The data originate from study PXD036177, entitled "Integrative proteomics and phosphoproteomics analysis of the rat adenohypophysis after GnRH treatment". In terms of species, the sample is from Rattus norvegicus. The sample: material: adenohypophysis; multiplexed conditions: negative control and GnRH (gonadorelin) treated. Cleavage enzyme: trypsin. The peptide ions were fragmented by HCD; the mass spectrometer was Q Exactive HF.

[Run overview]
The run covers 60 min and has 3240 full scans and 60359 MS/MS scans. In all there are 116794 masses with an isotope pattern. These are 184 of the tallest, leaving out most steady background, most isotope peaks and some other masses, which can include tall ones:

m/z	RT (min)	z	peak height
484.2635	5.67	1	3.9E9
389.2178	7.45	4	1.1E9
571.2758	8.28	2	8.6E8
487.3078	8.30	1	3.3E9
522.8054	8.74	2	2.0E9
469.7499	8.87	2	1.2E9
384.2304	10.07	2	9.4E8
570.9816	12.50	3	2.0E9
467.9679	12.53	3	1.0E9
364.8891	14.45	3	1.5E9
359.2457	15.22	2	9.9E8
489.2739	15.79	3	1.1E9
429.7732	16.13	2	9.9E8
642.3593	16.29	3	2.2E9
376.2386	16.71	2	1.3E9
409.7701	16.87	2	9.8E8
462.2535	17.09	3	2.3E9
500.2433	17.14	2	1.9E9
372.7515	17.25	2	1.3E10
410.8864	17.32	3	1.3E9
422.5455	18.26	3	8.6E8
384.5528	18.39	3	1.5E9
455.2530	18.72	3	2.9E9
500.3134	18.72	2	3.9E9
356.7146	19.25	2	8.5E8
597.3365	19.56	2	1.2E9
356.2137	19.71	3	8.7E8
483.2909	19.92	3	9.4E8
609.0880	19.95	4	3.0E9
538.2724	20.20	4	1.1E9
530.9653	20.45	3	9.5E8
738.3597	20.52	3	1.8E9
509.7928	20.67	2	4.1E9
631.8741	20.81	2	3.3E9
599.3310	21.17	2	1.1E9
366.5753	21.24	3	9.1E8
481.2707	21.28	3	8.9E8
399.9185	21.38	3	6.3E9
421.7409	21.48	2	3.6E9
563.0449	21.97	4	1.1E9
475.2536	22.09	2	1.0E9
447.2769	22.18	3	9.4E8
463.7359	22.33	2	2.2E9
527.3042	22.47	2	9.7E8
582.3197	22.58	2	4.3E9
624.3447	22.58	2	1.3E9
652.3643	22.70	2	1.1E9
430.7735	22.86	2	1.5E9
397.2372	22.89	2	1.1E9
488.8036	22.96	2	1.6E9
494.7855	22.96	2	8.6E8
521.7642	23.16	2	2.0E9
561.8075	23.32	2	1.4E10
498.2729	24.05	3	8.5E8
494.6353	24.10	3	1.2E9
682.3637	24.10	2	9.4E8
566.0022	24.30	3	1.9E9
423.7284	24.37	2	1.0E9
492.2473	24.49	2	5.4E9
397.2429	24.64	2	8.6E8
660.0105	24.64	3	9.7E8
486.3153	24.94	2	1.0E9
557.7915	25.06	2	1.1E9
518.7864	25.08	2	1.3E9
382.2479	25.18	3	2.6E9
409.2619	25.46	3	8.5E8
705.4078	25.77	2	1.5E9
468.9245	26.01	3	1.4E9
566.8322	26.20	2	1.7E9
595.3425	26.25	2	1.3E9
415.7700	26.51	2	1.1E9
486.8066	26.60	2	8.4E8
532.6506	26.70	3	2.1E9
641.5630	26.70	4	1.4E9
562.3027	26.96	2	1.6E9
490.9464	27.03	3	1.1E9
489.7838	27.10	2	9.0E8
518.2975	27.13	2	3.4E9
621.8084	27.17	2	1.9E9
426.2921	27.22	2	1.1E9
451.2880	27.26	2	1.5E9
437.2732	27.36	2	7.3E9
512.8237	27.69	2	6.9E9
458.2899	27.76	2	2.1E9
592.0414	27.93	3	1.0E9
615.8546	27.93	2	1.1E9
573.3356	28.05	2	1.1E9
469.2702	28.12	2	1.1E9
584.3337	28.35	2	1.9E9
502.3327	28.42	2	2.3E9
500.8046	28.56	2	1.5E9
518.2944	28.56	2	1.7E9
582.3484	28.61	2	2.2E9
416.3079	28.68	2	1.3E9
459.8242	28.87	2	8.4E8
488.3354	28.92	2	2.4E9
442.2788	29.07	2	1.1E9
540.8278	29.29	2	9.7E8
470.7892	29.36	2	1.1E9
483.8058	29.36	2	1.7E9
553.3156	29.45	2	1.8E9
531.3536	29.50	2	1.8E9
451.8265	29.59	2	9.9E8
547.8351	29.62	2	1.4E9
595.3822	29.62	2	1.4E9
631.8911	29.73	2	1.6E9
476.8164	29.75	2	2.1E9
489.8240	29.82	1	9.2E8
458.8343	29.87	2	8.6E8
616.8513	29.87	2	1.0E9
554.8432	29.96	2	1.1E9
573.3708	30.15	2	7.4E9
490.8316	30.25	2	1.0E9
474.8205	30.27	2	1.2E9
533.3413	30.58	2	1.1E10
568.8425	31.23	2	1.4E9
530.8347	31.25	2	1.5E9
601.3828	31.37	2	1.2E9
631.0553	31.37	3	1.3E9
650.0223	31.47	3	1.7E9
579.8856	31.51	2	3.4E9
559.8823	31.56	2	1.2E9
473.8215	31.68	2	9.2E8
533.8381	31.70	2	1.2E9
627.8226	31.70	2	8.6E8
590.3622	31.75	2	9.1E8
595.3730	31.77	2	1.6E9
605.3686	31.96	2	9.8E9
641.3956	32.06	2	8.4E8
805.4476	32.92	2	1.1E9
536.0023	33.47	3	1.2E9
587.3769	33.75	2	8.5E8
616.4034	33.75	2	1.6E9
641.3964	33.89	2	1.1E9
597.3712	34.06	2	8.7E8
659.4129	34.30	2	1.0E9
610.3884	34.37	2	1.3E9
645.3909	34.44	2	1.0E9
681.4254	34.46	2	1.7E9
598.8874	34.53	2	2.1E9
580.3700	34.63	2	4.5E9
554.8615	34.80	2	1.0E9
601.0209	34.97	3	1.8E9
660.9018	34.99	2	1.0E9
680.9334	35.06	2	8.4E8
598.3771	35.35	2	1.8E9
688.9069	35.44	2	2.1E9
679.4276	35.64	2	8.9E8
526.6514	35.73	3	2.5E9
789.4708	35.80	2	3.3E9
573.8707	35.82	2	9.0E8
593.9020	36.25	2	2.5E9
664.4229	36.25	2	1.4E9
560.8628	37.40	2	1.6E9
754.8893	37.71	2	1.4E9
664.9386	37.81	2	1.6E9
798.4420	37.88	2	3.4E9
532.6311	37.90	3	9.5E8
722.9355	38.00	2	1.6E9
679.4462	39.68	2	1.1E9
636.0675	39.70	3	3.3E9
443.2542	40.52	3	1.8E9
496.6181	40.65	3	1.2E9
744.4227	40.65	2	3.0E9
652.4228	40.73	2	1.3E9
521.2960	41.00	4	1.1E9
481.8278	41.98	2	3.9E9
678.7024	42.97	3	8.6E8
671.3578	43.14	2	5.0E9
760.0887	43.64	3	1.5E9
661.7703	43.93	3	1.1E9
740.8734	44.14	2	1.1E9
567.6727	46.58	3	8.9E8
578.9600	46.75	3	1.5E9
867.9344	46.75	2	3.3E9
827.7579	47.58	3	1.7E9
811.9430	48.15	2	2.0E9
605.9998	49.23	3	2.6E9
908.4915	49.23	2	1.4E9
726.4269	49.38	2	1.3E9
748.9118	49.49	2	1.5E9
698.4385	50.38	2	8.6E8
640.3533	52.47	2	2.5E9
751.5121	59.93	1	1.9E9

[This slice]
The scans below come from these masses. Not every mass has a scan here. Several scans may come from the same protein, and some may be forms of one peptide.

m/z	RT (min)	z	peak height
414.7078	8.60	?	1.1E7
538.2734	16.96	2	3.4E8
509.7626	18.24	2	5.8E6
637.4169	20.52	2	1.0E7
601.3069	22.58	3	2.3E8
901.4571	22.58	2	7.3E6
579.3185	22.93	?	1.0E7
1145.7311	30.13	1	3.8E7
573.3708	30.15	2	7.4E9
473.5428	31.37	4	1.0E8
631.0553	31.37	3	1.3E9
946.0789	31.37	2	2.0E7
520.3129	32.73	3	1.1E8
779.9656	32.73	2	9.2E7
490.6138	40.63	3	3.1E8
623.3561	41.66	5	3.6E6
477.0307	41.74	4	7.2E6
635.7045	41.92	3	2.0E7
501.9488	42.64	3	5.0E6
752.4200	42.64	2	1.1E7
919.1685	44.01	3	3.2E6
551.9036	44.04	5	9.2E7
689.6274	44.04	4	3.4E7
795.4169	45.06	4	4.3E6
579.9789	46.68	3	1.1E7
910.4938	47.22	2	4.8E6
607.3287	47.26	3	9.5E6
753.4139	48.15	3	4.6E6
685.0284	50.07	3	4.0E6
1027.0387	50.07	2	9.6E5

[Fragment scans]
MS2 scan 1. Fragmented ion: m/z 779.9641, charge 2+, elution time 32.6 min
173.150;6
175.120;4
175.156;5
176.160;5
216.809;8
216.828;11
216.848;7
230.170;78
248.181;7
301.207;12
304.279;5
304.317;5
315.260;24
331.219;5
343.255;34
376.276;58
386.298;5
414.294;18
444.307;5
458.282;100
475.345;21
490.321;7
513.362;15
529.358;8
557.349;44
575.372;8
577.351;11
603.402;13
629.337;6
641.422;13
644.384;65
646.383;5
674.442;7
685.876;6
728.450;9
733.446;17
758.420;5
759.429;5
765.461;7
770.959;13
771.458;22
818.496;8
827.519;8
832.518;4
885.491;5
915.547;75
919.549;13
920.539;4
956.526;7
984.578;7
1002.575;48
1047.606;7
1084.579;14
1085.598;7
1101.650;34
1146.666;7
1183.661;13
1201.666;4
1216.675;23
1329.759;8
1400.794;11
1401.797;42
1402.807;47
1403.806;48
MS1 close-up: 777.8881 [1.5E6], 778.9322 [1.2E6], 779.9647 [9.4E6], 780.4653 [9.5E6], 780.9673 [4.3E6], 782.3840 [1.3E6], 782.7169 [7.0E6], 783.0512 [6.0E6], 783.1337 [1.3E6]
Peak assignments: 376.276 -> y1 | 475.345 -> y2 | 603.402 -> y3 | 674.442 -> y4 | 818.496 -> y6 | 915.547 -> y7 | 1002.575 -> y8 | 1101.650 -> y9 | 1216.675 -> y10 | 343.255 -> b1 | 458.282 -> b2 | 557.349 -> b3 | 644.384 -> b4 | 885.491 -> b7 | 956.526 -> b8 | 1084.579 -> b9 | 1183.661 -> b10 | 984.578 -> y8-H2O | 315.260 -> a1 | 529.358 -> a3 | 770.959 -> precursor-H2O++ | 771.458 -> precursor-NH3++ | 230.170 -> intact tag
Top candidate: (tmt)-IDVSPGSAQVK(tmt)
Estimated confidence: 0.99
Alternatives: nothing close

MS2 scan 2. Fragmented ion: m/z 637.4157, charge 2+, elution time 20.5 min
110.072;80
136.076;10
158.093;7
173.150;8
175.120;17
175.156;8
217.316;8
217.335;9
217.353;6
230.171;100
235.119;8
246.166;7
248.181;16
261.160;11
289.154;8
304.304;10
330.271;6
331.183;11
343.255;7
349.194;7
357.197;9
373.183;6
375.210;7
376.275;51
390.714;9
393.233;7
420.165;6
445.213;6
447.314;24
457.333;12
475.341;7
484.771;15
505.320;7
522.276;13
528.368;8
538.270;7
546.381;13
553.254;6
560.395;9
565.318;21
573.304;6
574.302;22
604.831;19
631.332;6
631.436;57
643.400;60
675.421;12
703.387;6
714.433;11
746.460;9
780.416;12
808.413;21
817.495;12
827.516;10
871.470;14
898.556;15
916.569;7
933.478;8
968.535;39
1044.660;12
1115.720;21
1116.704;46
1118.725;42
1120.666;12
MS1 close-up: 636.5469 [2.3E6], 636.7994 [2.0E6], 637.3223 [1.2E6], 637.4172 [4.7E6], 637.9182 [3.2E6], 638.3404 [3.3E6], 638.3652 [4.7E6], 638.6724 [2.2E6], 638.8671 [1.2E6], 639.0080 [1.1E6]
Peak assignments: 376.275 -> y1 | 447.314 -> y2 | 560.395 -> y3 | 631.436 -> y4 | 746.460 -> y5 | 817.495 -> y6 | 916.569 -> y7 | 457.333 -> b2 | 528.368 -> b3 | 643.400 -> b4 | 714.433 -> b5 | 827.516 -> b6 | 898.556 -> b7 | 330.271 -> a1 | 230.171 -> intact tag
Top candidate: K(tmt)VADALAK(tmt)
Estimated confidence: 0.80
Alternatives: (tmt)-KVADALAK(tmt) [0.15]
Same sequence; the site is what is uncertain.

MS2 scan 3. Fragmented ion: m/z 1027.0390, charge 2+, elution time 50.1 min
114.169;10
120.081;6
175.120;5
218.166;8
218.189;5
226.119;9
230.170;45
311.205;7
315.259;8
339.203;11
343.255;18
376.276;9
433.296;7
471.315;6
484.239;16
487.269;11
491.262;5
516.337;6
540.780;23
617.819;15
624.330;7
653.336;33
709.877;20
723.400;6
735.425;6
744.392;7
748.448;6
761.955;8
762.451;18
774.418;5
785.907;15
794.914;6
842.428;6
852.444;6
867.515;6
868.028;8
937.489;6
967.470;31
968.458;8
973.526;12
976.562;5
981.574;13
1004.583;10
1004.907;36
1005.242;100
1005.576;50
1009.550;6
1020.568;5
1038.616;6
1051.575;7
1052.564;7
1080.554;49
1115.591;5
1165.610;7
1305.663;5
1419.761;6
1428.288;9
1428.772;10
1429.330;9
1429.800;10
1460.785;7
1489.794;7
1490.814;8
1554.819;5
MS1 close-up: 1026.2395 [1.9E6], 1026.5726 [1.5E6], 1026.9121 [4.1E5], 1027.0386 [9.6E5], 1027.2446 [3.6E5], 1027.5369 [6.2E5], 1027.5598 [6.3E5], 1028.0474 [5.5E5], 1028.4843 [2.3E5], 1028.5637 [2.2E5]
Peak assignments: 973.526 -> y10 | 487.269 -> b3 | 624.330 -> b4 | 723.400 -> b5 | 852.444 -> b6 | 967.470 -> b7 | 1080.554 -> b8 | 617.819 -> b10++ | 1305.663 -> b11 | 653.336 -> b11++ | 709.877 -> b12++ | 744.392 -> b13-H2O++ | 794.914 -> b14-H2O++ | 1052.564 -> a8 | 226.119 -> internal PGA | 339.203 -> internal LPGA | 230.170 -> intact tag
Top candidate: (tmt)-AADHVEDLPGALSTLSDL
Estimated confidence: 0.99
Alternatives: nothing close

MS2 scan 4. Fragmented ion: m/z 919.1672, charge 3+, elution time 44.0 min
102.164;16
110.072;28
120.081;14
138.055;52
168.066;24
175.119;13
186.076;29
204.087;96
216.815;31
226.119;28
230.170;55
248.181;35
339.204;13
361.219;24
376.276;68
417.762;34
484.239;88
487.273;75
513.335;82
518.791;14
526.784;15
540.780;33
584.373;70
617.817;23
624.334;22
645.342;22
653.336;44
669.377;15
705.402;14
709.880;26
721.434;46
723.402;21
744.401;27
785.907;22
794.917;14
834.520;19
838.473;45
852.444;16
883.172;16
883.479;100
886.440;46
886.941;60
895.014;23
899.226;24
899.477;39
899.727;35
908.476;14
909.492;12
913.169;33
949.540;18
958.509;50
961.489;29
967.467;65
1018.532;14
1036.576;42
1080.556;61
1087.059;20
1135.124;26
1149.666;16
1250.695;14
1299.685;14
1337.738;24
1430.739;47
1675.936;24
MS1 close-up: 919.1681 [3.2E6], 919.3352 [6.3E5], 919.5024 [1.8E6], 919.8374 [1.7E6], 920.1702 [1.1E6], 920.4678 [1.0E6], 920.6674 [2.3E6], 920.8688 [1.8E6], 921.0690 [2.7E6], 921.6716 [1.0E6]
Relative to scan 3, the neutral mass is about 702.42 Da heavier. Shared peaks include scan 3's b4, b5, b6, b7, b8, b10++, b11++ and b12++. Shifted by that mass: that scan's y10 to 1675.936 (y14 here).
Peak assignments: 376.276 -> y1 | 513.335 -> y2 | 584.373 -> y3 | 721.434 -> y4 | 361.219 -> y4++ | 834.520 -> y5 | 417.762 -> y5++ | 949.540 -> y6 | 1036.576 -> y7 | 518.791 -> y7++ | 1149.666 -> y8 | 1337.738 -> y10 | 669.377 -> y10++ | 1675.936 -> y14 | 838.473 -> y14++ | 895.014 -> y15++ | 487.273 -> b3 | 624.334 -> b4 | 723.402 -> b5 | 852.444 -> b6 | 967.467 -> b7 | 484.239 -> b7++ | 1080.556 -> b8 | 540.780 -> b8++ | 617.817 -> b10++ | 653.336 -> b11++ | 709.880 -> b12++ | 961.489 -> b17++ | 794.917 -> b14-H2O++ | 913.169 -> precursor-H2O+++ | 226.119 -> internal PGA | 339.204 -> internal LPGA | 110.072 -> immonium H | 230.170 -> intact tag
Top candidate: (tmt)-AADHVEDLPGALSTLSDLHAHK(tmt)
Estimated confidence: 0.99
Alternatives: nothing close

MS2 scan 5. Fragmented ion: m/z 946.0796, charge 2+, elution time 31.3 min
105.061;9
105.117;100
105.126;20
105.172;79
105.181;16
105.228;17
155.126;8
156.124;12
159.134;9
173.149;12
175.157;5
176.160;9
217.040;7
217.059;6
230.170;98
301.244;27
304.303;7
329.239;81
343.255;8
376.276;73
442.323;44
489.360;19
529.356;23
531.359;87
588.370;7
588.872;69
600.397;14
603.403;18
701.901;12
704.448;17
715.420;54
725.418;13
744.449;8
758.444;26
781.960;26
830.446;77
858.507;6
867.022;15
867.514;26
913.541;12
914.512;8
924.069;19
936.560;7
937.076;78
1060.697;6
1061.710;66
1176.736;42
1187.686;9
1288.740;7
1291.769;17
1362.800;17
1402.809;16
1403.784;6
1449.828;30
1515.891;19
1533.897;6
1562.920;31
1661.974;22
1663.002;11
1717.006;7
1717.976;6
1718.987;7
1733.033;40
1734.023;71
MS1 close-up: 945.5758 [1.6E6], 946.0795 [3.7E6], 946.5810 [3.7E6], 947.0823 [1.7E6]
Peak assignments: 376.276 -> y1 | 489.360 -> y2 | 603.403 -> y3 | 704.448 -> y4 | 1061.710 -> y5 | 531.359 -> y5++ | 1176.736 -> y6 | 588.872 -> y6++ | 1291.769 -> y7 | 1362.800 -> y8 | 1449.828 -> y9 | 725.418 -> y9++ | 1562.920 -> y10 | 781.960 -> y10++ | 329.239 -> b1 | 442.323 -> b2 | 529.356 -> b3 | 600.397 -> b4 | 715.420 -> b5 | 830.446 -> b6 | 701.901 -> b9++ | 1515.891 -> b10 | 758.444 -> b10++ | 301.244 -> a1 | 937.076 -> precursor-H2O++ | 230.170 -> intact tag
Top candidate: (tmt)-VLSADDK(tmt)TNIK(tmt)
Estimated confidence: 0.99
Alternatives: nothing close

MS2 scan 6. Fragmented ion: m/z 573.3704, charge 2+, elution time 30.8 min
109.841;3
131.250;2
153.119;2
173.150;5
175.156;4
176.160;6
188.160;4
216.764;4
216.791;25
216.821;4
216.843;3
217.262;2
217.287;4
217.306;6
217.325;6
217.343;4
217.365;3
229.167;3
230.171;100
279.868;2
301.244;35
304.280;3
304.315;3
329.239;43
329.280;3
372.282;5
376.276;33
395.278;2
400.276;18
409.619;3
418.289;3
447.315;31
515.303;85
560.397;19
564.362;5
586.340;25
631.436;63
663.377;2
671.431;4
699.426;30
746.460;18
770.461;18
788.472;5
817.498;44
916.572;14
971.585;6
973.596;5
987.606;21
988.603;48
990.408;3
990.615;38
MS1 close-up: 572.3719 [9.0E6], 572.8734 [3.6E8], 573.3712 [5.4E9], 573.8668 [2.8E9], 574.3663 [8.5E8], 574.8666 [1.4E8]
Peak assignments: 376.276 -> y1 | 447.315 -> y2 | 560.397 -> y3 | 631.436 -> y4 | 746.460 -> y5 | 817.498 -> y6 | 329.239 -> b1 | 400.276 -> b2 | 515.303 -> b3 | 586.340 -> b4 | 699.426 -> b5 | 770.461 -> b6 | 301.244 -> a1 | 372.282 -> a2 | 671.431 -> a5 | 564.362 -> precursor-H2O++ | 230.171 -> intact tag
Top candidate: (tmt)-VADALAK(tmt)
Estimated confidence: 0.99
Alternatives: nothing close

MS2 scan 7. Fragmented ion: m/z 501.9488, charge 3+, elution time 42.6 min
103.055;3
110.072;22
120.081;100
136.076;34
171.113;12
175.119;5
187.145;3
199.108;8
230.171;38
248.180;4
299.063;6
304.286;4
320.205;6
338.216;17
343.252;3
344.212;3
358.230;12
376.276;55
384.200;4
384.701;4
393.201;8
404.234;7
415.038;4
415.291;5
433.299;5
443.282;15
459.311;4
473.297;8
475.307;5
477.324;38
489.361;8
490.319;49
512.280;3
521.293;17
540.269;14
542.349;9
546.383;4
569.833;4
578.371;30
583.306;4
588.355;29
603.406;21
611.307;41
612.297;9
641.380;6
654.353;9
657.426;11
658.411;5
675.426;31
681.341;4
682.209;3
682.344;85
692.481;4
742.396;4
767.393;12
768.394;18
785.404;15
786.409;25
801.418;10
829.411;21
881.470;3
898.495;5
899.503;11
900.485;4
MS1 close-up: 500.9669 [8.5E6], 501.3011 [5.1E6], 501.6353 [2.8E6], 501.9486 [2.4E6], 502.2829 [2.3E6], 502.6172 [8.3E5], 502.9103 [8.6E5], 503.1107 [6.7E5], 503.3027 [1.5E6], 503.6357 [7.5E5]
Peak assignments: 376.276 -> y1 | 477.324 -> y2 | 578.371 -> y3 | 675.426 -> y4 | 338.216 -> y4++ | 393.201 -> b1 | 540.269 -> b2 | 611.307 -> b3 | 682.344 -> b4 | 829.411 -> b5 | 459.311 -> y2-H2O | 512.280 -> a2 | 583.306 -> a3 | 654.353 -> a4 | 801.418 -> a5 | 171.113 -> internal PT-CO | 199.108 -> internal PT | 120.081 -> immonium F | 230.171 -> intact tag
Top candidate: (tmt)-M(diox)FAAFPTTK(tmt)
Estimated confidence: 0.90
Alternatives: nothing close

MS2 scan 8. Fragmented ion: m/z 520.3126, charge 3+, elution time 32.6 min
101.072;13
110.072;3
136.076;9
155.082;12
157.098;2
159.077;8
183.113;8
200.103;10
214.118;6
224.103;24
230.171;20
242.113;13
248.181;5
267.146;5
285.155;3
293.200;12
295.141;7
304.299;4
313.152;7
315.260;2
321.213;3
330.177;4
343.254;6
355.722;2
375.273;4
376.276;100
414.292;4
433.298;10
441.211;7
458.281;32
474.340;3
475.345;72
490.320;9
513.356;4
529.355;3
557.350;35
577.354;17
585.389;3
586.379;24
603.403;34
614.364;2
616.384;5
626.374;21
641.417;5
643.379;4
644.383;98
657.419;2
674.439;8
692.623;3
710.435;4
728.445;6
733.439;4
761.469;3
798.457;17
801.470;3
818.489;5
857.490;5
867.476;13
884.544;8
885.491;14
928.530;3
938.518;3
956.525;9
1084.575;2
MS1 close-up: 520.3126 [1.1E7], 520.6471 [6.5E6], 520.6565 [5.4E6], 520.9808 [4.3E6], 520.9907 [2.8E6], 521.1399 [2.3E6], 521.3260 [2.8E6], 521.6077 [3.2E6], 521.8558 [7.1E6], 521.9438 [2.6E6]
Same neutral mass as scan 1, at another charge and at about the same time. Shared peaks include scan 1's b7, b8, b9, y1, y2, y3, y4 and y6.
Peak assignments: 376.276 -> y1 | 475.345 -> y2 | 603.403 -> y3 | 674.439 -> y4 | 761.469 -> y5 | 818.489 -> y6 | 343.254 -> b1 | 458.281 -> b2 | 557.350 -> b3 | 644.383 -> b4 | 798.457 -> b6 | 885.491 -> b7 | 956.525 -> b8 | 1084.575 -> b9 | 585.389 -> y3-H2O | 586.379 -> y3-NH3 | 657.419 -> y4-NH3 | 801.470 -> y6-NH3 | 626.374 -> b4-H2O | 867.476 -> b7-H2O | 938.518 -> b8-H2O | 315.260 -> a1 | 529.355 -> a3 | 616.384 -> a4 | 857.490 -> a7 | 928.530 -> a8 | 155.082 -> internal PG | 159.077 -> internal SA | 200.103 -> internal AQ | 224.103 -> internal SPG-H2O | 242.113 -> internal SPG | 313.152 -> internal PGSA | 441.211 -> internal PGSAQ | 101.072 -> immonium Q | 230.171 -> intact tag
Top candidate: (tmt)-IDVSPGSAQVK(tmt)
Estimated confidence: 0.99
Alternatives: nothing close

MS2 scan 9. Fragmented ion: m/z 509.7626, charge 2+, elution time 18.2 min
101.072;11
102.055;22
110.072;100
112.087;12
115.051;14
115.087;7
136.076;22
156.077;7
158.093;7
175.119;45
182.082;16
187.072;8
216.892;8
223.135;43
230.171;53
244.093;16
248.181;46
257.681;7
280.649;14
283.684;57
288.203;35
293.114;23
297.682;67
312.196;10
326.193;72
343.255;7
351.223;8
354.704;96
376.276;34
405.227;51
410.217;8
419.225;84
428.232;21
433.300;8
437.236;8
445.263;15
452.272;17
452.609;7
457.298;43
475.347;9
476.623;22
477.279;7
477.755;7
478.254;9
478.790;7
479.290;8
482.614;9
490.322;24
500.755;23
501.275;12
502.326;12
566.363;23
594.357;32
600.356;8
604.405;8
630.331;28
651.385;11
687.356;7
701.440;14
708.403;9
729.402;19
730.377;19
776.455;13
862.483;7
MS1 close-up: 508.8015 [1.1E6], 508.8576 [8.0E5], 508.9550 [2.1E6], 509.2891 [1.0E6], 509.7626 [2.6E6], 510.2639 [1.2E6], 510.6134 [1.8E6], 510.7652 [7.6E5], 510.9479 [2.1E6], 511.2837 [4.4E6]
Peak assignments: 182.082 -> y1 | 343.255 -> b1 | 457.298 -> b3 | 594.357 -> b4 | 297.682 -> b4++ | 651.385 -> b5 | 326.193 -> b5++ | 708.403 -> b6 | 354.704 -> b6++ | 419.225 -> b7++ | 293.114 -> y2-H2O | 410.217 -> b7-H2O++ | 566.363 -> a4 | 500.755 -> precursor-H2O++ | 115.051 -> internal GG | 187.072 -> internal GE | 244.093 -> internal GGE | 102.055 -> immonium E | 110.072 -> immonium H | 136.076 -> immonium Y | 230.171 -> intact tag
Top candidate: (tmt)-IGGHGGEY
Estimated confidence: 0.90
Alternatives: nothing close

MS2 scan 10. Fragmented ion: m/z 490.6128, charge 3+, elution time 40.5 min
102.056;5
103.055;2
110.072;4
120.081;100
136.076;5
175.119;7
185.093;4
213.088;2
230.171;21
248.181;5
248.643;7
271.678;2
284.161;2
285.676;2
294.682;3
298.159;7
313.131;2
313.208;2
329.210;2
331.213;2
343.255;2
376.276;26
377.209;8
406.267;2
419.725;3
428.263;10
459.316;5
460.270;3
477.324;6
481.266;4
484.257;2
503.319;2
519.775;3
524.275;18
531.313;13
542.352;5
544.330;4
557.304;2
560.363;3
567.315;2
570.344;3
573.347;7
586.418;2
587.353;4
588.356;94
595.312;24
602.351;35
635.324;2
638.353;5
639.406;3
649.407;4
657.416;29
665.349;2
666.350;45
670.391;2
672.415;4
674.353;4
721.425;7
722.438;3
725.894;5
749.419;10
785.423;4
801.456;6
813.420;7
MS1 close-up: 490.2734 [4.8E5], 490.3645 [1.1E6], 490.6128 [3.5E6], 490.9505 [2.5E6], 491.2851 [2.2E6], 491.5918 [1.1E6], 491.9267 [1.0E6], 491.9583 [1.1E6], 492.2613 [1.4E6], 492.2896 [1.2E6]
Peak assignments: 376.276 -> y1 | 477.324 -> y2 | 560.363 -> y3 | 657.416 -> y4 | 329.210 -> y4++ | 377.209 -> b1 | 524.275 -> b2 | 595.312 -> b3 | 666.350 -> b4 | 813.420 -> b5 | 459.316 -> y2-H2O | 542.352 -> y3-H2O | 271.678 -> y3-H2O++ | 639.406 -> y4-H2O | 531.313 -> b3-CH4SO | 602.351 -> b4-CH4SO | 749.419 -> b5-CH4SO | 567.315 -> a3 | 638.353 -> a4 | 785.423 -> a5 | 185.093 -> internal T(-h2o)T | 120.081 -> immonium F | 230.171 -> intact tag
Top candidate: (tmt)-M(ox)FAAFPT(-h2o)TK(tmt)
Estimated confidence: 0.75
Alternatives: (tmt)-M(ox)FAAFPTT(-h2o)K(tmt) [0.15]
Same sequence; the site is what is uncertain.

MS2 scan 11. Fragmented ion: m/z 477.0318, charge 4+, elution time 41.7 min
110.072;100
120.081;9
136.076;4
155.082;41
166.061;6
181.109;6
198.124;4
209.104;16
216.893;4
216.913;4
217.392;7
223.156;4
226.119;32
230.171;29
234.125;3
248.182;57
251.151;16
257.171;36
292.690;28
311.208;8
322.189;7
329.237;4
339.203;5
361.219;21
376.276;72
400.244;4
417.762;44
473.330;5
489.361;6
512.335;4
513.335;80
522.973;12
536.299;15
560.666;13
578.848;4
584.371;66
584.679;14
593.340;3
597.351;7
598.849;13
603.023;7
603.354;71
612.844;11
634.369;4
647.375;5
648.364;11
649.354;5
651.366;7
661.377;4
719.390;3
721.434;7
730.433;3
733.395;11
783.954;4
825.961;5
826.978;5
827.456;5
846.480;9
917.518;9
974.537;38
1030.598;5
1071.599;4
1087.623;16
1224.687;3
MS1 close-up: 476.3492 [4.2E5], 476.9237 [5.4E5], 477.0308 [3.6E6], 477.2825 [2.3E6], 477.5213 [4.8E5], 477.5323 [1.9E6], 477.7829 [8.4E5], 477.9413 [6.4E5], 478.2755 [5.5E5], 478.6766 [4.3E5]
Against scan 4, this peptide measures about 850.38 Da lighter. Recurring here: that scan's y1, y2, y3, y4, y4++ and y5++.
Peak assignments: 376.276 -> y1 | 513.335 -> y2 | 257.171 -> y2++ | 584.371 -> y3 | 292.690 -> y3++ | 721.434 -> y4 | 361.219 -> y4++ | 417.762 -> y5++ | 1071.599 -> b9 | 661.377 -> b11++ | 181.109 -> internal HA-CO | 209.104 -> internal HA | 223.156 -> internal LH-CO | 251.151 -> internal LH | 322.189 -> internal LHA | 110.072 -> immonium H | 230.171 -> intact tag
Top candidate: (tmt)-PGALSTLSDLHAHK(tmt)
Estimated confidence: 0.60
Alternatives: nothing close

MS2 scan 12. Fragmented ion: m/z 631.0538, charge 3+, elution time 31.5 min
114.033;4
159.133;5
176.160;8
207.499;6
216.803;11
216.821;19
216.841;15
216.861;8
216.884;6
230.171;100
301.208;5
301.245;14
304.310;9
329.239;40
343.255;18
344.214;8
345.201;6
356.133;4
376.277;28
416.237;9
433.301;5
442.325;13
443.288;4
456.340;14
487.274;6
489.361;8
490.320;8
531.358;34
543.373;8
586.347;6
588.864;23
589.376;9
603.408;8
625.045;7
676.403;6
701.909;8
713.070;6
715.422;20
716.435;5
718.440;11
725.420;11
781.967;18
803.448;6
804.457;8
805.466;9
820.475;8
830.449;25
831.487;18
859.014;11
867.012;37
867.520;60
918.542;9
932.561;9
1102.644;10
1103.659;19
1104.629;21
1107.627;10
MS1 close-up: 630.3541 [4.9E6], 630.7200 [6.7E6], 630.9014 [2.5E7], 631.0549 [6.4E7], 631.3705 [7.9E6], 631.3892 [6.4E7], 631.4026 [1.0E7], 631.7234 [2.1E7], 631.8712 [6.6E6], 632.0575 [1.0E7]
The same neutral mass as scan 5, in a different charge state and at about the same time. Recurring here: that scan's b9++, y1, y2, y3, y5++, y6++, y9++ and y10++.
Peak assignments: 376.277 -> y1 | 489.361 -> y2 | 603.408 -> y3 | 531.358 -> y5++ | 588.864 -> y6++ | 725.420 -> y9++ | 781.967 -> y10++ | 329.239 -> b1 | 442.325 -> b2 | 715.422 -> b5 | 830.449 -> b6 | 701.909 -> b9++ | 344.214 -> y4-NH3++ | 301.245 -> a1 | 625.045 -> precursor-H2O+++ | 230.171 -> intact tag
Top candidate: (tmt)-VLSADDK(tmt)TNIK(tmt)
Estimated confidence: 0.99
Alternatives: nothing close

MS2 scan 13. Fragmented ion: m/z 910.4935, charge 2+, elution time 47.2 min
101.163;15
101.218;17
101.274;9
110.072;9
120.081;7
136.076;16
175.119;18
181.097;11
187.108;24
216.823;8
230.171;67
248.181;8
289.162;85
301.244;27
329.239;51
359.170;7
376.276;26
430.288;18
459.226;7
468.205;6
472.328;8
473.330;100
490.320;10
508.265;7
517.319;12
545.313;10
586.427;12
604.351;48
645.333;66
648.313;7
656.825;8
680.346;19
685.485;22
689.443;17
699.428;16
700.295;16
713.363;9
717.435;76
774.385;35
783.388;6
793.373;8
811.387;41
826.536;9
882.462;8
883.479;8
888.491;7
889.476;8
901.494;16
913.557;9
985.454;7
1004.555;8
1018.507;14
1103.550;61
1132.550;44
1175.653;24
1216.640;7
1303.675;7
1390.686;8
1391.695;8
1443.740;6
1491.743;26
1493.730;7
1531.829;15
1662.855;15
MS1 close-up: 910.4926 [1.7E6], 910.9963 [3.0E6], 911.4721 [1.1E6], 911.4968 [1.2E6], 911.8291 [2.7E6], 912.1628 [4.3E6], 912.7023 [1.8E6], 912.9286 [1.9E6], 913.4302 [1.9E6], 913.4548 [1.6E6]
Peak assignments: 175.119 -> y1 | 289.162 -> y3 | 645.333 -> y6 | 1103.550 -> y10 | 1216.640 -> y11 | 1303.675 -> y12 | 1390.686 -> y13 | 1491.743 -> y14 | 329.239 -> b1 | 430.288 -> b2 | 517.319 -> b3 | 604.351 -> b4 | 717.435 -> b5 | 913.557 -> b7 | 1175.653 -> b9 | 1531.829 -> b12 | 699.428 -> b5-H2O | 301.244 -> a1 | 689.443 -> a5 | 901.494 -> precursor-H2O++ | 459.226 -> internal PVFD | 120.081 -> immonium F | 230.171 -> intact tag | 1391.695 -> y13 isotope
Top candidate: (tmt)-VTSSIPVFDLQDGGR
Estimated confidence: 0.99
Alternatives: nothing close

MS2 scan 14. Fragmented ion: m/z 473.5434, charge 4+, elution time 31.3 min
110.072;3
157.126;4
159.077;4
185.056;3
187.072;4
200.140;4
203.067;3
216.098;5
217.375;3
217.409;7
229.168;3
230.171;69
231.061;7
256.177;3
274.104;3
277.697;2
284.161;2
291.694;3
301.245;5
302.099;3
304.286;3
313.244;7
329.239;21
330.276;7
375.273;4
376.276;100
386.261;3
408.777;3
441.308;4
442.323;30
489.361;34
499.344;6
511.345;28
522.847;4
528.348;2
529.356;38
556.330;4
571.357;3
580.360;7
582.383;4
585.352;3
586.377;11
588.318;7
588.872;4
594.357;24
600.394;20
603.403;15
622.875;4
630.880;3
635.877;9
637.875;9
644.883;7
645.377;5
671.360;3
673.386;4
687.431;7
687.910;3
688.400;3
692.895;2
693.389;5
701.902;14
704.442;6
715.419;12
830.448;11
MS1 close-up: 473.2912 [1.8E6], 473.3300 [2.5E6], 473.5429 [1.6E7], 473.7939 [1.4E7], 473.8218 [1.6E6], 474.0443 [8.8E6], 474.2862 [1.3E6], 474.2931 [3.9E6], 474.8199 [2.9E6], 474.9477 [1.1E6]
Same neutral mass as scan 5, in a different charge state and at about the same time. Recurring here: that scan's b4, b5, b6, b9++, y1, y2, y3 and y6++.
Peak assignments: 376.276 -> y1 | 489.361 -> y2 | 603.403 -> y3 | 588.872 -> y6++ | 329.239 -> b1 | 442.323 -> b2 | 529.356 -> b3 | 600.394 -> b4 | 715.419 -> b5 | 830.448 -> b6 | 594.357 -> b7++ | 644.883 -> b8++ | 701.902 -> b9++ | 586.377 -> y3-NH3 | 687.431 -> y4-NH3 | 522.847 -> y5-NH3++ | 580.360 -> y6-NH3++ | 637.875 -> y7-NH3++ | 673.386 -> y8-NH3++ | 511.345 -> b3-H2O | 582.383 -> b4-H2O | 585.352 -> b7-H2O++ | 635.877 -> b8-H2O++ | 692.895 -> b9-H2O++ | 693.389 -> b9-NH3++ | 301.245 -> a1 | 159.077 -> internal SA | 187.072 -> internal AD | 203.067 -> internal DD-CO | 216.098 -> internal TN | 231.061 -> internal DD | 274.104 -> internal SAD | 302.099 -> internal ADD | 588.318 -> internal DDK(tmt) | 230.171 -> intact tag
Top candidate: (tmt)-VLSADDK(tmt)TNIK(tmt)
Estimated confidence: 0.99
Alternatives: nothing close

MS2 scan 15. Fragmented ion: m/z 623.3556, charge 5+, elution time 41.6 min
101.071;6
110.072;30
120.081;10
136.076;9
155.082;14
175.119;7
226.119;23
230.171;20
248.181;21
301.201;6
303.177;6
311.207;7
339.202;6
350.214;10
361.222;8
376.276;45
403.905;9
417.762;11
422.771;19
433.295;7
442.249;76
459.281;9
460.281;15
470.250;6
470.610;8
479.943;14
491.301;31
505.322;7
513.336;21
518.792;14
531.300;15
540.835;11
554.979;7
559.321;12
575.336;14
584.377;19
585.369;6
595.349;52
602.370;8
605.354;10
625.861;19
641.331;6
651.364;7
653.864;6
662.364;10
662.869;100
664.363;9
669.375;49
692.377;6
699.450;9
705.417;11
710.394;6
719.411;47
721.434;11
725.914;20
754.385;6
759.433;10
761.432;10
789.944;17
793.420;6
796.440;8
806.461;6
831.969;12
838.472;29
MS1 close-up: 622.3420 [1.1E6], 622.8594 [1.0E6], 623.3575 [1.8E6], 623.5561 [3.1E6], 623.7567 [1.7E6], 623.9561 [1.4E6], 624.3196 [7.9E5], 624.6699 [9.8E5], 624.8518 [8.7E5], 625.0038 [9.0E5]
Relative to scan 4, this peptide measures about 357.26 Da heavier. The peaks in common include that scan's y2, y3, y4, y4++, y5++, y7++, y10++ and y14++. Moved by the same mass, divided by the ion's charge: that scan's b7++ to 662.869 (b8++ here), b8++ to 719.411 (b9++ here), b10++ to 796.440 (b11++ here), b11++ to 831.969 (b12++ here).
Peak assignments: 376.276 -> y1 | 513.336 -> y2 | 584.377 -> y3 | 721.434 -> y4 | 361.222 -> y4++ | 417.762 -> y5++ | 518.792 -> y7++ | 575.336 -> y8++ | 625.861 -> y9++ | 669.375 -> y10++ | 725.914 -> y11++ | 761.432 -> y12++ | 789.944 -> y13++ | 838.472 -> y14++ | 559.321 -> y14+++ | 422.771 -> b4++ | 491.301 -> b5++ | 540.835 -> b6++ | 605.354 -> b7++ | 403.905 -> b7+++ | 662.869 -> b8++ | 442.249 -> b8+++ | 719.411 -> b9++ | 479.943 -> b9+++ | 796.440 -> b11++ | 531.300 -> b11+++ | 831.969 -> b12++ | 554.979 -> b12+++ | 653.864 -> b8-H2O++ | 759.433 -> b10-NH3++ | 155.082 -> internal PG | 226.119 -> internal PGA | 339.202 -> internal LPGA | 110.072 -> immonium H | 230.171 -> intact tag
Top candidate: (tmt)-K(tmt)AADHVEDLPGALSTLSDLHAHK(tmt)
Estimated confidence: 0.99
Alternatives: nothing close

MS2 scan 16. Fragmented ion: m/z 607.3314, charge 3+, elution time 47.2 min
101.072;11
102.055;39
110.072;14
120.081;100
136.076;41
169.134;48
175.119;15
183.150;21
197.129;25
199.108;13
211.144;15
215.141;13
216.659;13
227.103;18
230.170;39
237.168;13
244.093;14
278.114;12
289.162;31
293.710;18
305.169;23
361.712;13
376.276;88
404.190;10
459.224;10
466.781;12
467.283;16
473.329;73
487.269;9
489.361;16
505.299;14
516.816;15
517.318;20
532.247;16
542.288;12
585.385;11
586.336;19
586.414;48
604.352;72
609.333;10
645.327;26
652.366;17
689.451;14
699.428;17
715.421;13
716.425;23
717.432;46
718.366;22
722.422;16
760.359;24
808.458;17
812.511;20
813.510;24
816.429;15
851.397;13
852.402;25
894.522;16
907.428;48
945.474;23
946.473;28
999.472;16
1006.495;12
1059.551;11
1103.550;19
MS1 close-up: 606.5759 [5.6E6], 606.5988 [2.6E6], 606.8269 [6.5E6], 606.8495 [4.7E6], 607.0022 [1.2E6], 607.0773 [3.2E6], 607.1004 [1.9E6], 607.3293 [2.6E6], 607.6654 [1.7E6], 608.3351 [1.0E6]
The same neutral mass as scan 13, at another charge and at about the same time. The peaks in common include that scan's b3, b4, b5, y1, y3, y6 and y10.
Peak assignments: 175.119 -> y1 | 289.162 -> y3 | 404.190 -> y4 | 532.247 -> y5 | 645.327 -> y6 | 760.359 -> y7 | 907.428 -> y8 | 1006.495 -> y9 | 1103.550 -> y10 | 517.318 -> b3 | 604.352 -> b4 | 717.432 -> b5 | 586.336 -> b4-H2O | 699.428 -> b5-H2O | 459.224 -> internal PVFD | 101.072 -> immonium Q | 120.081 -> immonium F | 230.170 -> intact tag
Top candidate: (tmt)-VTSSIPVFDLQDGGR
Estimated confidence: 0.99
Alternatives: nothing close
Further peaks fit a co-eluting peptide: (tmt)-QETEVELYNEFPEPIK(tmt), 4+, precursor 606.58. Ions: 376.276 -> y1 | 487.269 -> b2 | 489.361 -> y2 | 586.414 -> y3 | 812.511 -> y5 | 816.429 -> b5 | 945.474 -> b6

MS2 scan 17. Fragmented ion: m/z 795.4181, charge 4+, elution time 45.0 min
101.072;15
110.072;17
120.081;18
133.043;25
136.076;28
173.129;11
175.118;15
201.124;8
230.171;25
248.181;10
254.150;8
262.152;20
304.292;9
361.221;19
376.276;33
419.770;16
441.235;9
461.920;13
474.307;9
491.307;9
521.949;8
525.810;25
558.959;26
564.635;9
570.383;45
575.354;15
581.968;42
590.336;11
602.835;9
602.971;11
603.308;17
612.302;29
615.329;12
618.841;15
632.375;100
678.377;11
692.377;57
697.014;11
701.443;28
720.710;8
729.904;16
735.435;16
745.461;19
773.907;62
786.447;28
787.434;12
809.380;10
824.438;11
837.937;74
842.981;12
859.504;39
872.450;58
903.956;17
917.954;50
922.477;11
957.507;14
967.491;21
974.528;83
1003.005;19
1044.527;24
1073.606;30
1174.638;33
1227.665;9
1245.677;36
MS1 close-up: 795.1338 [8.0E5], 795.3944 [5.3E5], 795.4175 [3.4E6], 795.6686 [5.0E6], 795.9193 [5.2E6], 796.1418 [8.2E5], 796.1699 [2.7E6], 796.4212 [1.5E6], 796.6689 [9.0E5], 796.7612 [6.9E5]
Peak assignments: 175.118 -> y1 | 262.152 -> y2 | 361.221 -> y3 | 474.307 -> y4 | 575.354 -> y5 | 632.375 -> y6 | 745.461 -> y7 | 859.504 -> y8 | 974.528 -> y9 | 1073.606 -> y10 | 1174.638 -> y11 | 1245.677 -> y12 | 419.770 -> b3++ | 525.810 -> b5++ | 590.336 -> b6++ | 618.841 -> b7++ | 692.377 -> b8++ | 461.920 -> b8+++ | 773.907 -> b9++ | 837.937 -> b10++ | 558.959 -> b10+++ | 917.954 -> b11++ | 612.302 -> b11+++ | 967.491 -> b12++ | 1003.005 -> b13++ | 957.507 -> y9-NH3 | 1227.665 -> y12-H2O | 1044.527 -> b14-H2O++ | 173.129 -> internal TV-CO | 201.124 -> internal TV | 101.072 -> immonium Q | 110.072 -> immonium H | 120.081 -> immonium F | 133.043 -> immonium C(cam) | 136.076 -> immonium Y | 230.171 -> intact tag
Top candidate: (tmt)-HNK(tmt)PDEGFYQC(cam)VATVDNLGTIVSR
Estimated confidence: 0.99
Alternatives: nothing close

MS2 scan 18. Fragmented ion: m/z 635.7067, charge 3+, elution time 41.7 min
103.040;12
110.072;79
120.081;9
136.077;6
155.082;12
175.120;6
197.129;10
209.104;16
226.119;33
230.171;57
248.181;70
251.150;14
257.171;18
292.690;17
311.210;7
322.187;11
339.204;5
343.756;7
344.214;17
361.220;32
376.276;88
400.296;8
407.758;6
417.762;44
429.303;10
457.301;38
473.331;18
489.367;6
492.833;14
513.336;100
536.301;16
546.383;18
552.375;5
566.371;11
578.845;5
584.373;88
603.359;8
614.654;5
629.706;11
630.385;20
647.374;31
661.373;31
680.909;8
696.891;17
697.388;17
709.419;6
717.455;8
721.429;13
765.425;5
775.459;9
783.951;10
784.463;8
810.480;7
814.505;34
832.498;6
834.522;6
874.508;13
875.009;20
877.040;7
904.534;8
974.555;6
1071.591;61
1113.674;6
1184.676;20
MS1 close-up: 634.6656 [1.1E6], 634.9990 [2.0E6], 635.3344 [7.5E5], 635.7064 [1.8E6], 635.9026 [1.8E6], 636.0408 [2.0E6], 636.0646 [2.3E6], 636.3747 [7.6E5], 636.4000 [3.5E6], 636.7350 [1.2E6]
Relative to scan 4, the neutral mass is about 850.38 Da lighter. The peaks in common include scan 4's y1, y2, y3, y4, y4++, y5 and y5++.
Peak assignments: 376.276 -> y1 | 513.336 -> y2 | 257.171 -> y2++ | 584.373 -> y3 | 292.690 -> y3++ | 721.429 -> y4 | 361.220 -> y4++ | 834.522 -> y5 | 417.762 -> y5++ | 1071.591 -> b9 | 1184.676 -> b10 | 661.373 -> b11++ | 696.891 -> b12++ | 765.425 -> b13++ | 629.706 -> precursor-H2O+++ | 209.104 -> internal HA | 251.150 -> internal LH | 322.187 -> internal LHA | 110.072 -> immonium H | 230.171 -> intact tag | 697.388 -> b12++ isotope
Top candidate: (tmt)-PGALSTLSDLHAHK(tmt)
Estimated confidence: 0.60
Alternatives: nothing close

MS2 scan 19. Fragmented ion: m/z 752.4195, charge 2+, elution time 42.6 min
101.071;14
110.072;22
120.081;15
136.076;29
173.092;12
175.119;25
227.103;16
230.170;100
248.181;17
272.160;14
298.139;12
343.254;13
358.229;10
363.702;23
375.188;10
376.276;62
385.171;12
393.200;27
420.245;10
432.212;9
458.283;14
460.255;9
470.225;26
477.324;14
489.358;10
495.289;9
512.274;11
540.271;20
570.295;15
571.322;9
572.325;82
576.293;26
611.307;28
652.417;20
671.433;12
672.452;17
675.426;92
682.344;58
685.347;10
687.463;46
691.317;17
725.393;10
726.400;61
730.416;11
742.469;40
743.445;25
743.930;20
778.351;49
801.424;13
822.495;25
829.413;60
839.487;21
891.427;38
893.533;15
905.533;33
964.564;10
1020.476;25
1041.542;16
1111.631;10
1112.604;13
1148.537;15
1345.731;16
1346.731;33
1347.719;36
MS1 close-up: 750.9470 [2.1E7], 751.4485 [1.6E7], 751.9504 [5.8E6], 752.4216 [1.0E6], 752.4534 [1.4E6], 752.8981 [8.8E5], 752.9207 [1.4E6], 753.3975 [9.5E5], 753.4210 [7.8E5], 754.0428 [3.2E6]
Same neutral mass as scan 7, at another charge and at about the same time. Shared peaks include that scan's b1, b2, b3, b4, b5, y1, y2 and y4.
Peak assignments: 376.276 -> y1 | 477.324 -> y2 | 675.426 -> y4 | 822.495 -> y5 | 893.533 -> y6 | 964.564 -> y7 | 1111.631 -> y8 | 393.200 -> b1 | 540.271 -> b2 | 611.307 -> b3 | 682.344 -> b4 | 829.413 -> b5 | 512.274 -> a2 | 120.081 -> immonium F | 230.170 -> intact tag
Top candidate: (tmt)-M(diox)FAAFPTTK(tmt)
Estimated confidence: 0.90
Alternatives: nothing close

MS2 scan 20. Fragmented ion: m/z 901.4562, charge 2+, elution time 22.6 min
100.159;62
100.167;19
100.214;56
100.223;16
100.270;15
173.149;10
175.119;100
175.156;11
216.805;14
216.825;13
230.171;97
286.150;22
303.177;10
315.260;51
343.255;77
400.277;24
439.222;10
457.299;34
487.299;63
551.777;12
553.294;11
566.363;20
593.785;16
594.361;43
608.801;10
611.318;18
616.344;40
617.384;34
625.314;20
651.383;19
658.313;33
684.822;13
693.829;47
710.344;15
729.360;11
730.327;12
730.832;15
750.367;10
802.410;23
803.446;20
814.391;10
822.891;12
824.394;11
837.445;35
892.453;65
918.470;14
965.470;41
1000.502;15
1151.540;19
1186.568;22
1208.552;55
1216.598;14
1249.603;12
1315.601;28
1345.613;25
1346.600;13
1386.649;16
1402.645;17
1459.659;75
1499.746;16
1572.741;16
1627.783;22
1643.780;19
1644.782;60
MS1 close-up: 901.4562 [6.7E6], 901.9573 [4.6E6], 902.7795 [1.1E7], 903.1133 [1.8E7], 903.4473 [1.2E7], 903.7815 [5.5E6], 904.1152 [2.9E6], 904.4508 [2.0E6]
Against scan 9, the neutral mass is about 783.39 Da heavier. Shared peaks include that scan's b1, b3, b4 and b5. Shifted by that mass: scan 9's y1 to 965.470 (y8 here).
Peak assignments: 175.119 -> y1 | 303.177 -> y2 | 487.299 -> y4 | 616.344 -> y5 | 802.410 -> y7 | 965.470 -> y8 | 1151.540 -> y10 | 1208.552 -> y11 | 1345.613 -> y12 | 1402.645 -> y13 | 1459.659 -> y14 | 730.327 -> y14++ | 343.255 -> b1 | 400.277 -> b2 | 457.299 -> b3 | 594.361 -> b4 | 651.383 -> b5 | 837.445 -> b7 | 1000.502 -> b8 | 1186.568 -> b10 | 593.785 -> b10++ | 1315.601 -> b11 | 658.313 -> b11++ | 1386.649 -> b12 | 693.829 -> b12++ | 1499.746 -> b13 | 750.367 -> b13++ | 1627.783 -> b14 | 814.391 -> b14++ | 286.150 -> y2-NH3 | 684.822 -> b12-H2O++ | 315.260 -> a1 | 566.363 -> a4 | 892.453 -> precursor-H2O++ | 230.171 -> intact tag | 730.832 -> y14++ isotope
Top candidate: (tmt)-IGGHGGEYGEEALQR
Estimated confidence: 0.99
Alternatives: nothing close

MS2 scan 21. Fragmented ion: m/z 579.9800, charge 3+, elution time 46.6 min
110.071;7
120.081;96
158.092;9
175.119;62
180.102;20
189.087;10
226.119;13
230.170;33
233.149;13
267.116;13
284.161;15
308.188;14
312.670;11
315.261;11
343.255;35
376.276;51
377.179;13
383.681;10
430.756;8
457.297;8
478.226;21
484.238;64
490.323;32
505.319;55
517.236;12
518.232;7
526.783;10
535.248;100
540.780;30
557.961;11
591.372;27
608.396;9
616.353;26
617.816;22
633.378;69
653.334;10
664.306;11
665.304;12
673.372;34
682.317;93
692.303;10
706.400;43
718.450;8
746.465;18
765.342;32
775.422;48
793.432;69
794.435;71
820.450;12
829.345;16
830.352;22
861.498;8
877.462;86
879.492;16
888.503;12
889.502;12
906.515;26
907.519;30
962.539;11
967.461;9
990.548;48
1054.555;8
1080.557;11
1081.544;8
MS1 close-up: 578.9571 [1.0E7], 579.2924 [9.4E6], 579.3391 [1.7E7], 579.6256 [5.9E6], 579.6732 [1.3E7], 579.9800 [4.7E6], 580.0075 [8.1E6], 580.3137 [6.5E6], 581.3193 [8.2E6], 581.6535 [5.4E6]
Compared with scan 3, this peptide measures about 315.15 Da lighter. The peaks in common include scan 3's b7, b8, b10++ and b11++.
Peak assignments: 233.149 -> y2 | 312.670 -> b4++ | 967.461 -> b7 | 484.238 -> b7++ | 1080.557 -> b8 | 540.780 -> b8++ | 617.816 -> b10++ | 653.334 -> b11++ | 110.071 -> immonium H | 230.170 -> intact tag
Top candidate: (tmt)-AADHVEDLPGALSTL
Estimated confidence: 0.50
Alternatives: nothing close

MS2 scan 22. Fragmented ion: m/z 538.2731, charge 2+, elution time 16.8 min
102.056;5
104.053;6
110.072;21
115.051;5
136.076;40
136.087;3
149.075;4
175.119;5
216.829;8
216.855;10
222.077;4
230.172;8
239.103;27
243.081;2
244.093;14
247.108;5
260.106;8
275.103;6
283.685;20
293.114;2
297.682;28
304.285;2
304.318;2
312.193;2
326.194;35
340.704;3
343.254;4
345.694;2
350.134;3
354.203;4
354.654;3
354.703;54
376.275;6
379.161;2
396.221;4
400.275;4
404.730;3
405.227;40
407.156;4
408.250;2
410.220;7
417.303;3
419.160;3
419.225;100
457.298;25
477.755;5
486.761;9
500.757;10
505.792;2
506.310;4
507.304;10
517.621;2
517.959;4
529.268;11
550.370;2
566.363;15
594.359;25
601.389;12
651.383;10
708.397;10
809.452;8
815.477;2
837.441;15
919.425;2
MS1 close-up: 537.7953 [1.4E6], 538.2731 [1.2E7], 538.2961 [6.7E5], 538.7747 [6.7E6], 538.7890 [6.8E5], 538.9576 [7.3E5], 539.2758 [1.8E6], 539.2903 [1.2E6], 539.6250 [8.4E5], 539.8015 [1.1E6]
Relative to scan 9, the neutral mass is about 57.02 Da heavier. The peaks in common include scan 9's b3, b4, b4++, b5, b5++, b6, b6++ and b7++. Moved by the same mass: that scan's y1 to 239.103 (y2 here).
Peak assignments: 239.103 -> y2 | 343.254 -> b1 | 400.275 -> b2 | 457.298 -> b3 | 594.359 -> b4 | 297.682 -> b4++ | 651.383 -> b5 | 326.194 -> b5++ | 708.397 -> b6 | 354.703 -> b6++ | 837.441 -> b7 | 419.225 -> b7++ | 500.757 -> b8++ | 350.134 -> y3-H2O | 407.156 -> y4-H2O | 345.694 -> b6-H2O++ | 410.220 -> b7-H2O++ | 566.363 -> a4 | 809.452 -> a7 | 529.268 -> precursor-H2O++ | 115.051 -> internal GG | 244.093 -> internal GGE | 275.103 -> internal EY-H2O | 293.114 -> internal EY | 102.056 -> immonium E | 110.072 -> immonium H | 136.076 -> immonium Y | 230.172 -> intact tag
Top candidate: (tmt)-IGGHGGEYG
Estimated confidence: 0.99
Alternatives: nothing close

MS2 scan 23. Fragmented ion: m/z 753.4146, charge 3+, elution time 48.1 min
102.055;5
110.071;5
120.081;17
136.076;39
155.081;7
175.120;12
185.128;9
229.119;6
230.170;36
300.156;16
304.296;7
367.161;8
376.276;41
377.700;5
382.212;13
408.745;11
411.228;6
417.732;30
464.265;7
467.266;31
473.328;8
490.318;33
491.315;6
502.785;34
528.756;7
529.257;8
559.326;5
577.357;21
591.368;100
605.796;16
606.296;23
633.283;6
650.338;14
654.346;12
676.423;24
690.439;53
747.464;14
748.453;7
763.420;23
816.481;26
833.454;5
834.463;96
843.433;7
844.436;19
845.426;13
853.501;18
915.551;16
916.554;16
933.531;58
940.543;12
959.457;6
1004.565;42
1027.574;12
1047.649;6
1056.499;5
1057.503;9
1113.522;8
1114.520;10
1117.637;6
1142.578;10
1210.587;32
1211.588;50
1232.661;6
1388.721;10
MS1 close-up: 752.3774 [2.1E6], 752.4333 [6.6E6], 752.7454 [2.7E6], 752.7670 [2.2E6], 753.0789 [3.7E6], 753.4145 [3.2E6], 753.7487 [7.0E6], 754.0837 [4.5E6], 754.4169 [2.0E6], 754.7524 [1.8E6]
Peak assignments: 175.120 -> y1 | 844.436 -> y8 | 959.457 -> y9 | 1056.499 -> y10 | 528.756 -> y10++ | 1113.522 -> y11 | 1210.587 -> y12 | 605.796 -> y12++ | 464.265 -> b2 | 577.357 -> b3 | 676.423 -> b4 | 747.464 -> b5 | 816.481 -> b6-H2O | 915.551 -> b7-H2O | 120.081 -> immonium F | 230.170 -> intact tag | 529.257 -> y10++ isotope | 606.296 -> y12++ isotope | 916.554 -> b7-H2O isotope | 1057.503 -> y10 isotope | 1114.520 -> y11 isotope | 1211.588 -> y12 isotope
Top candidate: (tmt)-SFLVASVLPGPDGNVNSPTR as its M+2 isotope
Estimated confidence: 0.99
Alternatives: nothing close

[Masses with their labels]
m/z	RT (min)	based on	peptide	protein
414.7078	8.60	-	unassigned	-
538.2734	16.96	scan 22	(tmt)-IGGHGGEYG	Hba1 (or a close relative)
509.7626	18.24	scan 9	(tmt)-IGGHGGEY	Hba1 (or a close relative)
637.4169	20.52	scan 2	K(tmt)VADALAK(tmt) (site uncertain)	Hba1 (or a close relative)
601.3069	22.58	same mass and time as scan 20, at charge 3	(tmt)-IGGHGGEYGEEALQR	Hba1 (or a close relative)
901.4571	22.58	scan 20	(tmt)-IGGHGGEYGEEALQR	Hba1 (or a close relative)
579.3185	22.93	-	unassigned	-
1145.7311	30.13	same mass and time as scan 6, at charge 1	(tmt)-VADALAK(tmt)	Hba1 (or a close relative)
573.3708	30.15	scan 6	(tmt)-VADALAK(tmt)	Hba1 (or a close relative)
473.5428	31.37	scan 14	(tmt)-VLSADDK(tmt)TNIK(tmt)	Hba1 (or a close relative)
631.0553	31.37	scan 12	(tmt)-VLSADDK(tmt)TNIK(tmt)	Hba1 (or a close relative)
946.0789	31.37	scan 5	(tmt)-VLSADDK(tmt)TNIK(tmt)	Hba1 (or a close relative)
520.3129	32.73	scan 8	(tmt)-IDVSPGSAQVK(tmt)	Hba1 (or a close relative)
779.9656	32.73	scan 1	(tmt)-IDVSPGSAQVK(tmt)	Hba1 (or a close relative)
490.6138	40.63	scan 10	(tmt)-M(ox)FAAFPT(-h2o)TK(tmt) (site uncertain)	Hba1 (or a close relative)
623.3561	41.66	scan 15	(tmt)-K(tmt)AADHVEDLPGALSTLSDLHAHK(tmt)	Hba1 (or a close relative)
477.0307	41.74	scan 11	(tmt)-PGALSTLSDLHAHK(tmt) (uncertain)	Hba1 (or a close relative), if the peptide is right
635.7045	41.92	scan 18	(tmt)-PGALSTLSDLHAHK(tmt) (uncertain)	Hba1 (or a close relative), if the peptide is right
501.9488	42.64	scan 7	(tmt)-M(diox)FAAFPTTK(tmt)	Hba1 (or a close relative)
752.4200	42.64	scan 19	(tmt)-M(diox)FAAFPTTK(tmt)	Hba1 (or a close relative)
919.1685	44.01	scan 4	(tmt)-AADHVEDLPGALSTLSDLHAHK(tmt)	Hba1 (or a close relative)
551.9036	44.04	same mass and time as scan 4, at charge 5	(tmt)-AADHVEDLPGALSTLSDLHAHK(tmt)	Hba1 (or a close relative)
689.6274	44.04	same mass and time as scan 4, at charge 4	(tmt)-AADHVEDLPGALSTLSDLHAHK(tmt)	Hba1 (or a close relative)
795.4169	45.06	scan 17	(tmt)-HNK(tmt)PDEGFYQC(cam)VATVDNLGTIVSR	Neo1
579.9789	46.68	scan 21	(tmt)-AADHVEDLPGALSTL (uncertain)	Hba1 (or a close relative), if the peptide is right
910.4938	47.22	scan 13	(tmt)-VTSSIPVFDLQDGGR	Pogz
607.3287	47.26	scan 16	(tmt)-VTSSIPVFDLQDGGR	Pogz
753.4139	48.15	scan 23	(tmt)-SFLVASVLPGPDGNVNSPTR as its M+2 isotope	Pogz
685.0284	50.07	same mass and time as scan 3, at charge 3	(tmt)-AADHVEDLPGALSTLSDL	Hba1 (or a close relative)
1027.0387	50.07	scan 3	(tmt)-AADHVEDLPGALSTLSDL	Hba1 (or a close relative)

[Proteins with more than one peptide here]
- Scans 1, 2, 3, 4, 5, 6, 7, 8, 9, 10, 12, 14, 15, 19, 20 and 22: 11 peptides of Hemoglobin subunit alpha-1/2 (Hba1, P01946). These scans cover residues 2-12, 18-41, 47-57 and 62-91 of its 142 residues. Scans 11, 18 and 21 may belong here too.
- Scans 13, 16 and 23: 2 peptides of Pogo transposable element derived with ZNF domain (Pogz, A0ABK0LDR4). These scans cover residues 443-457 and 1405-1424 of its 1496 residues.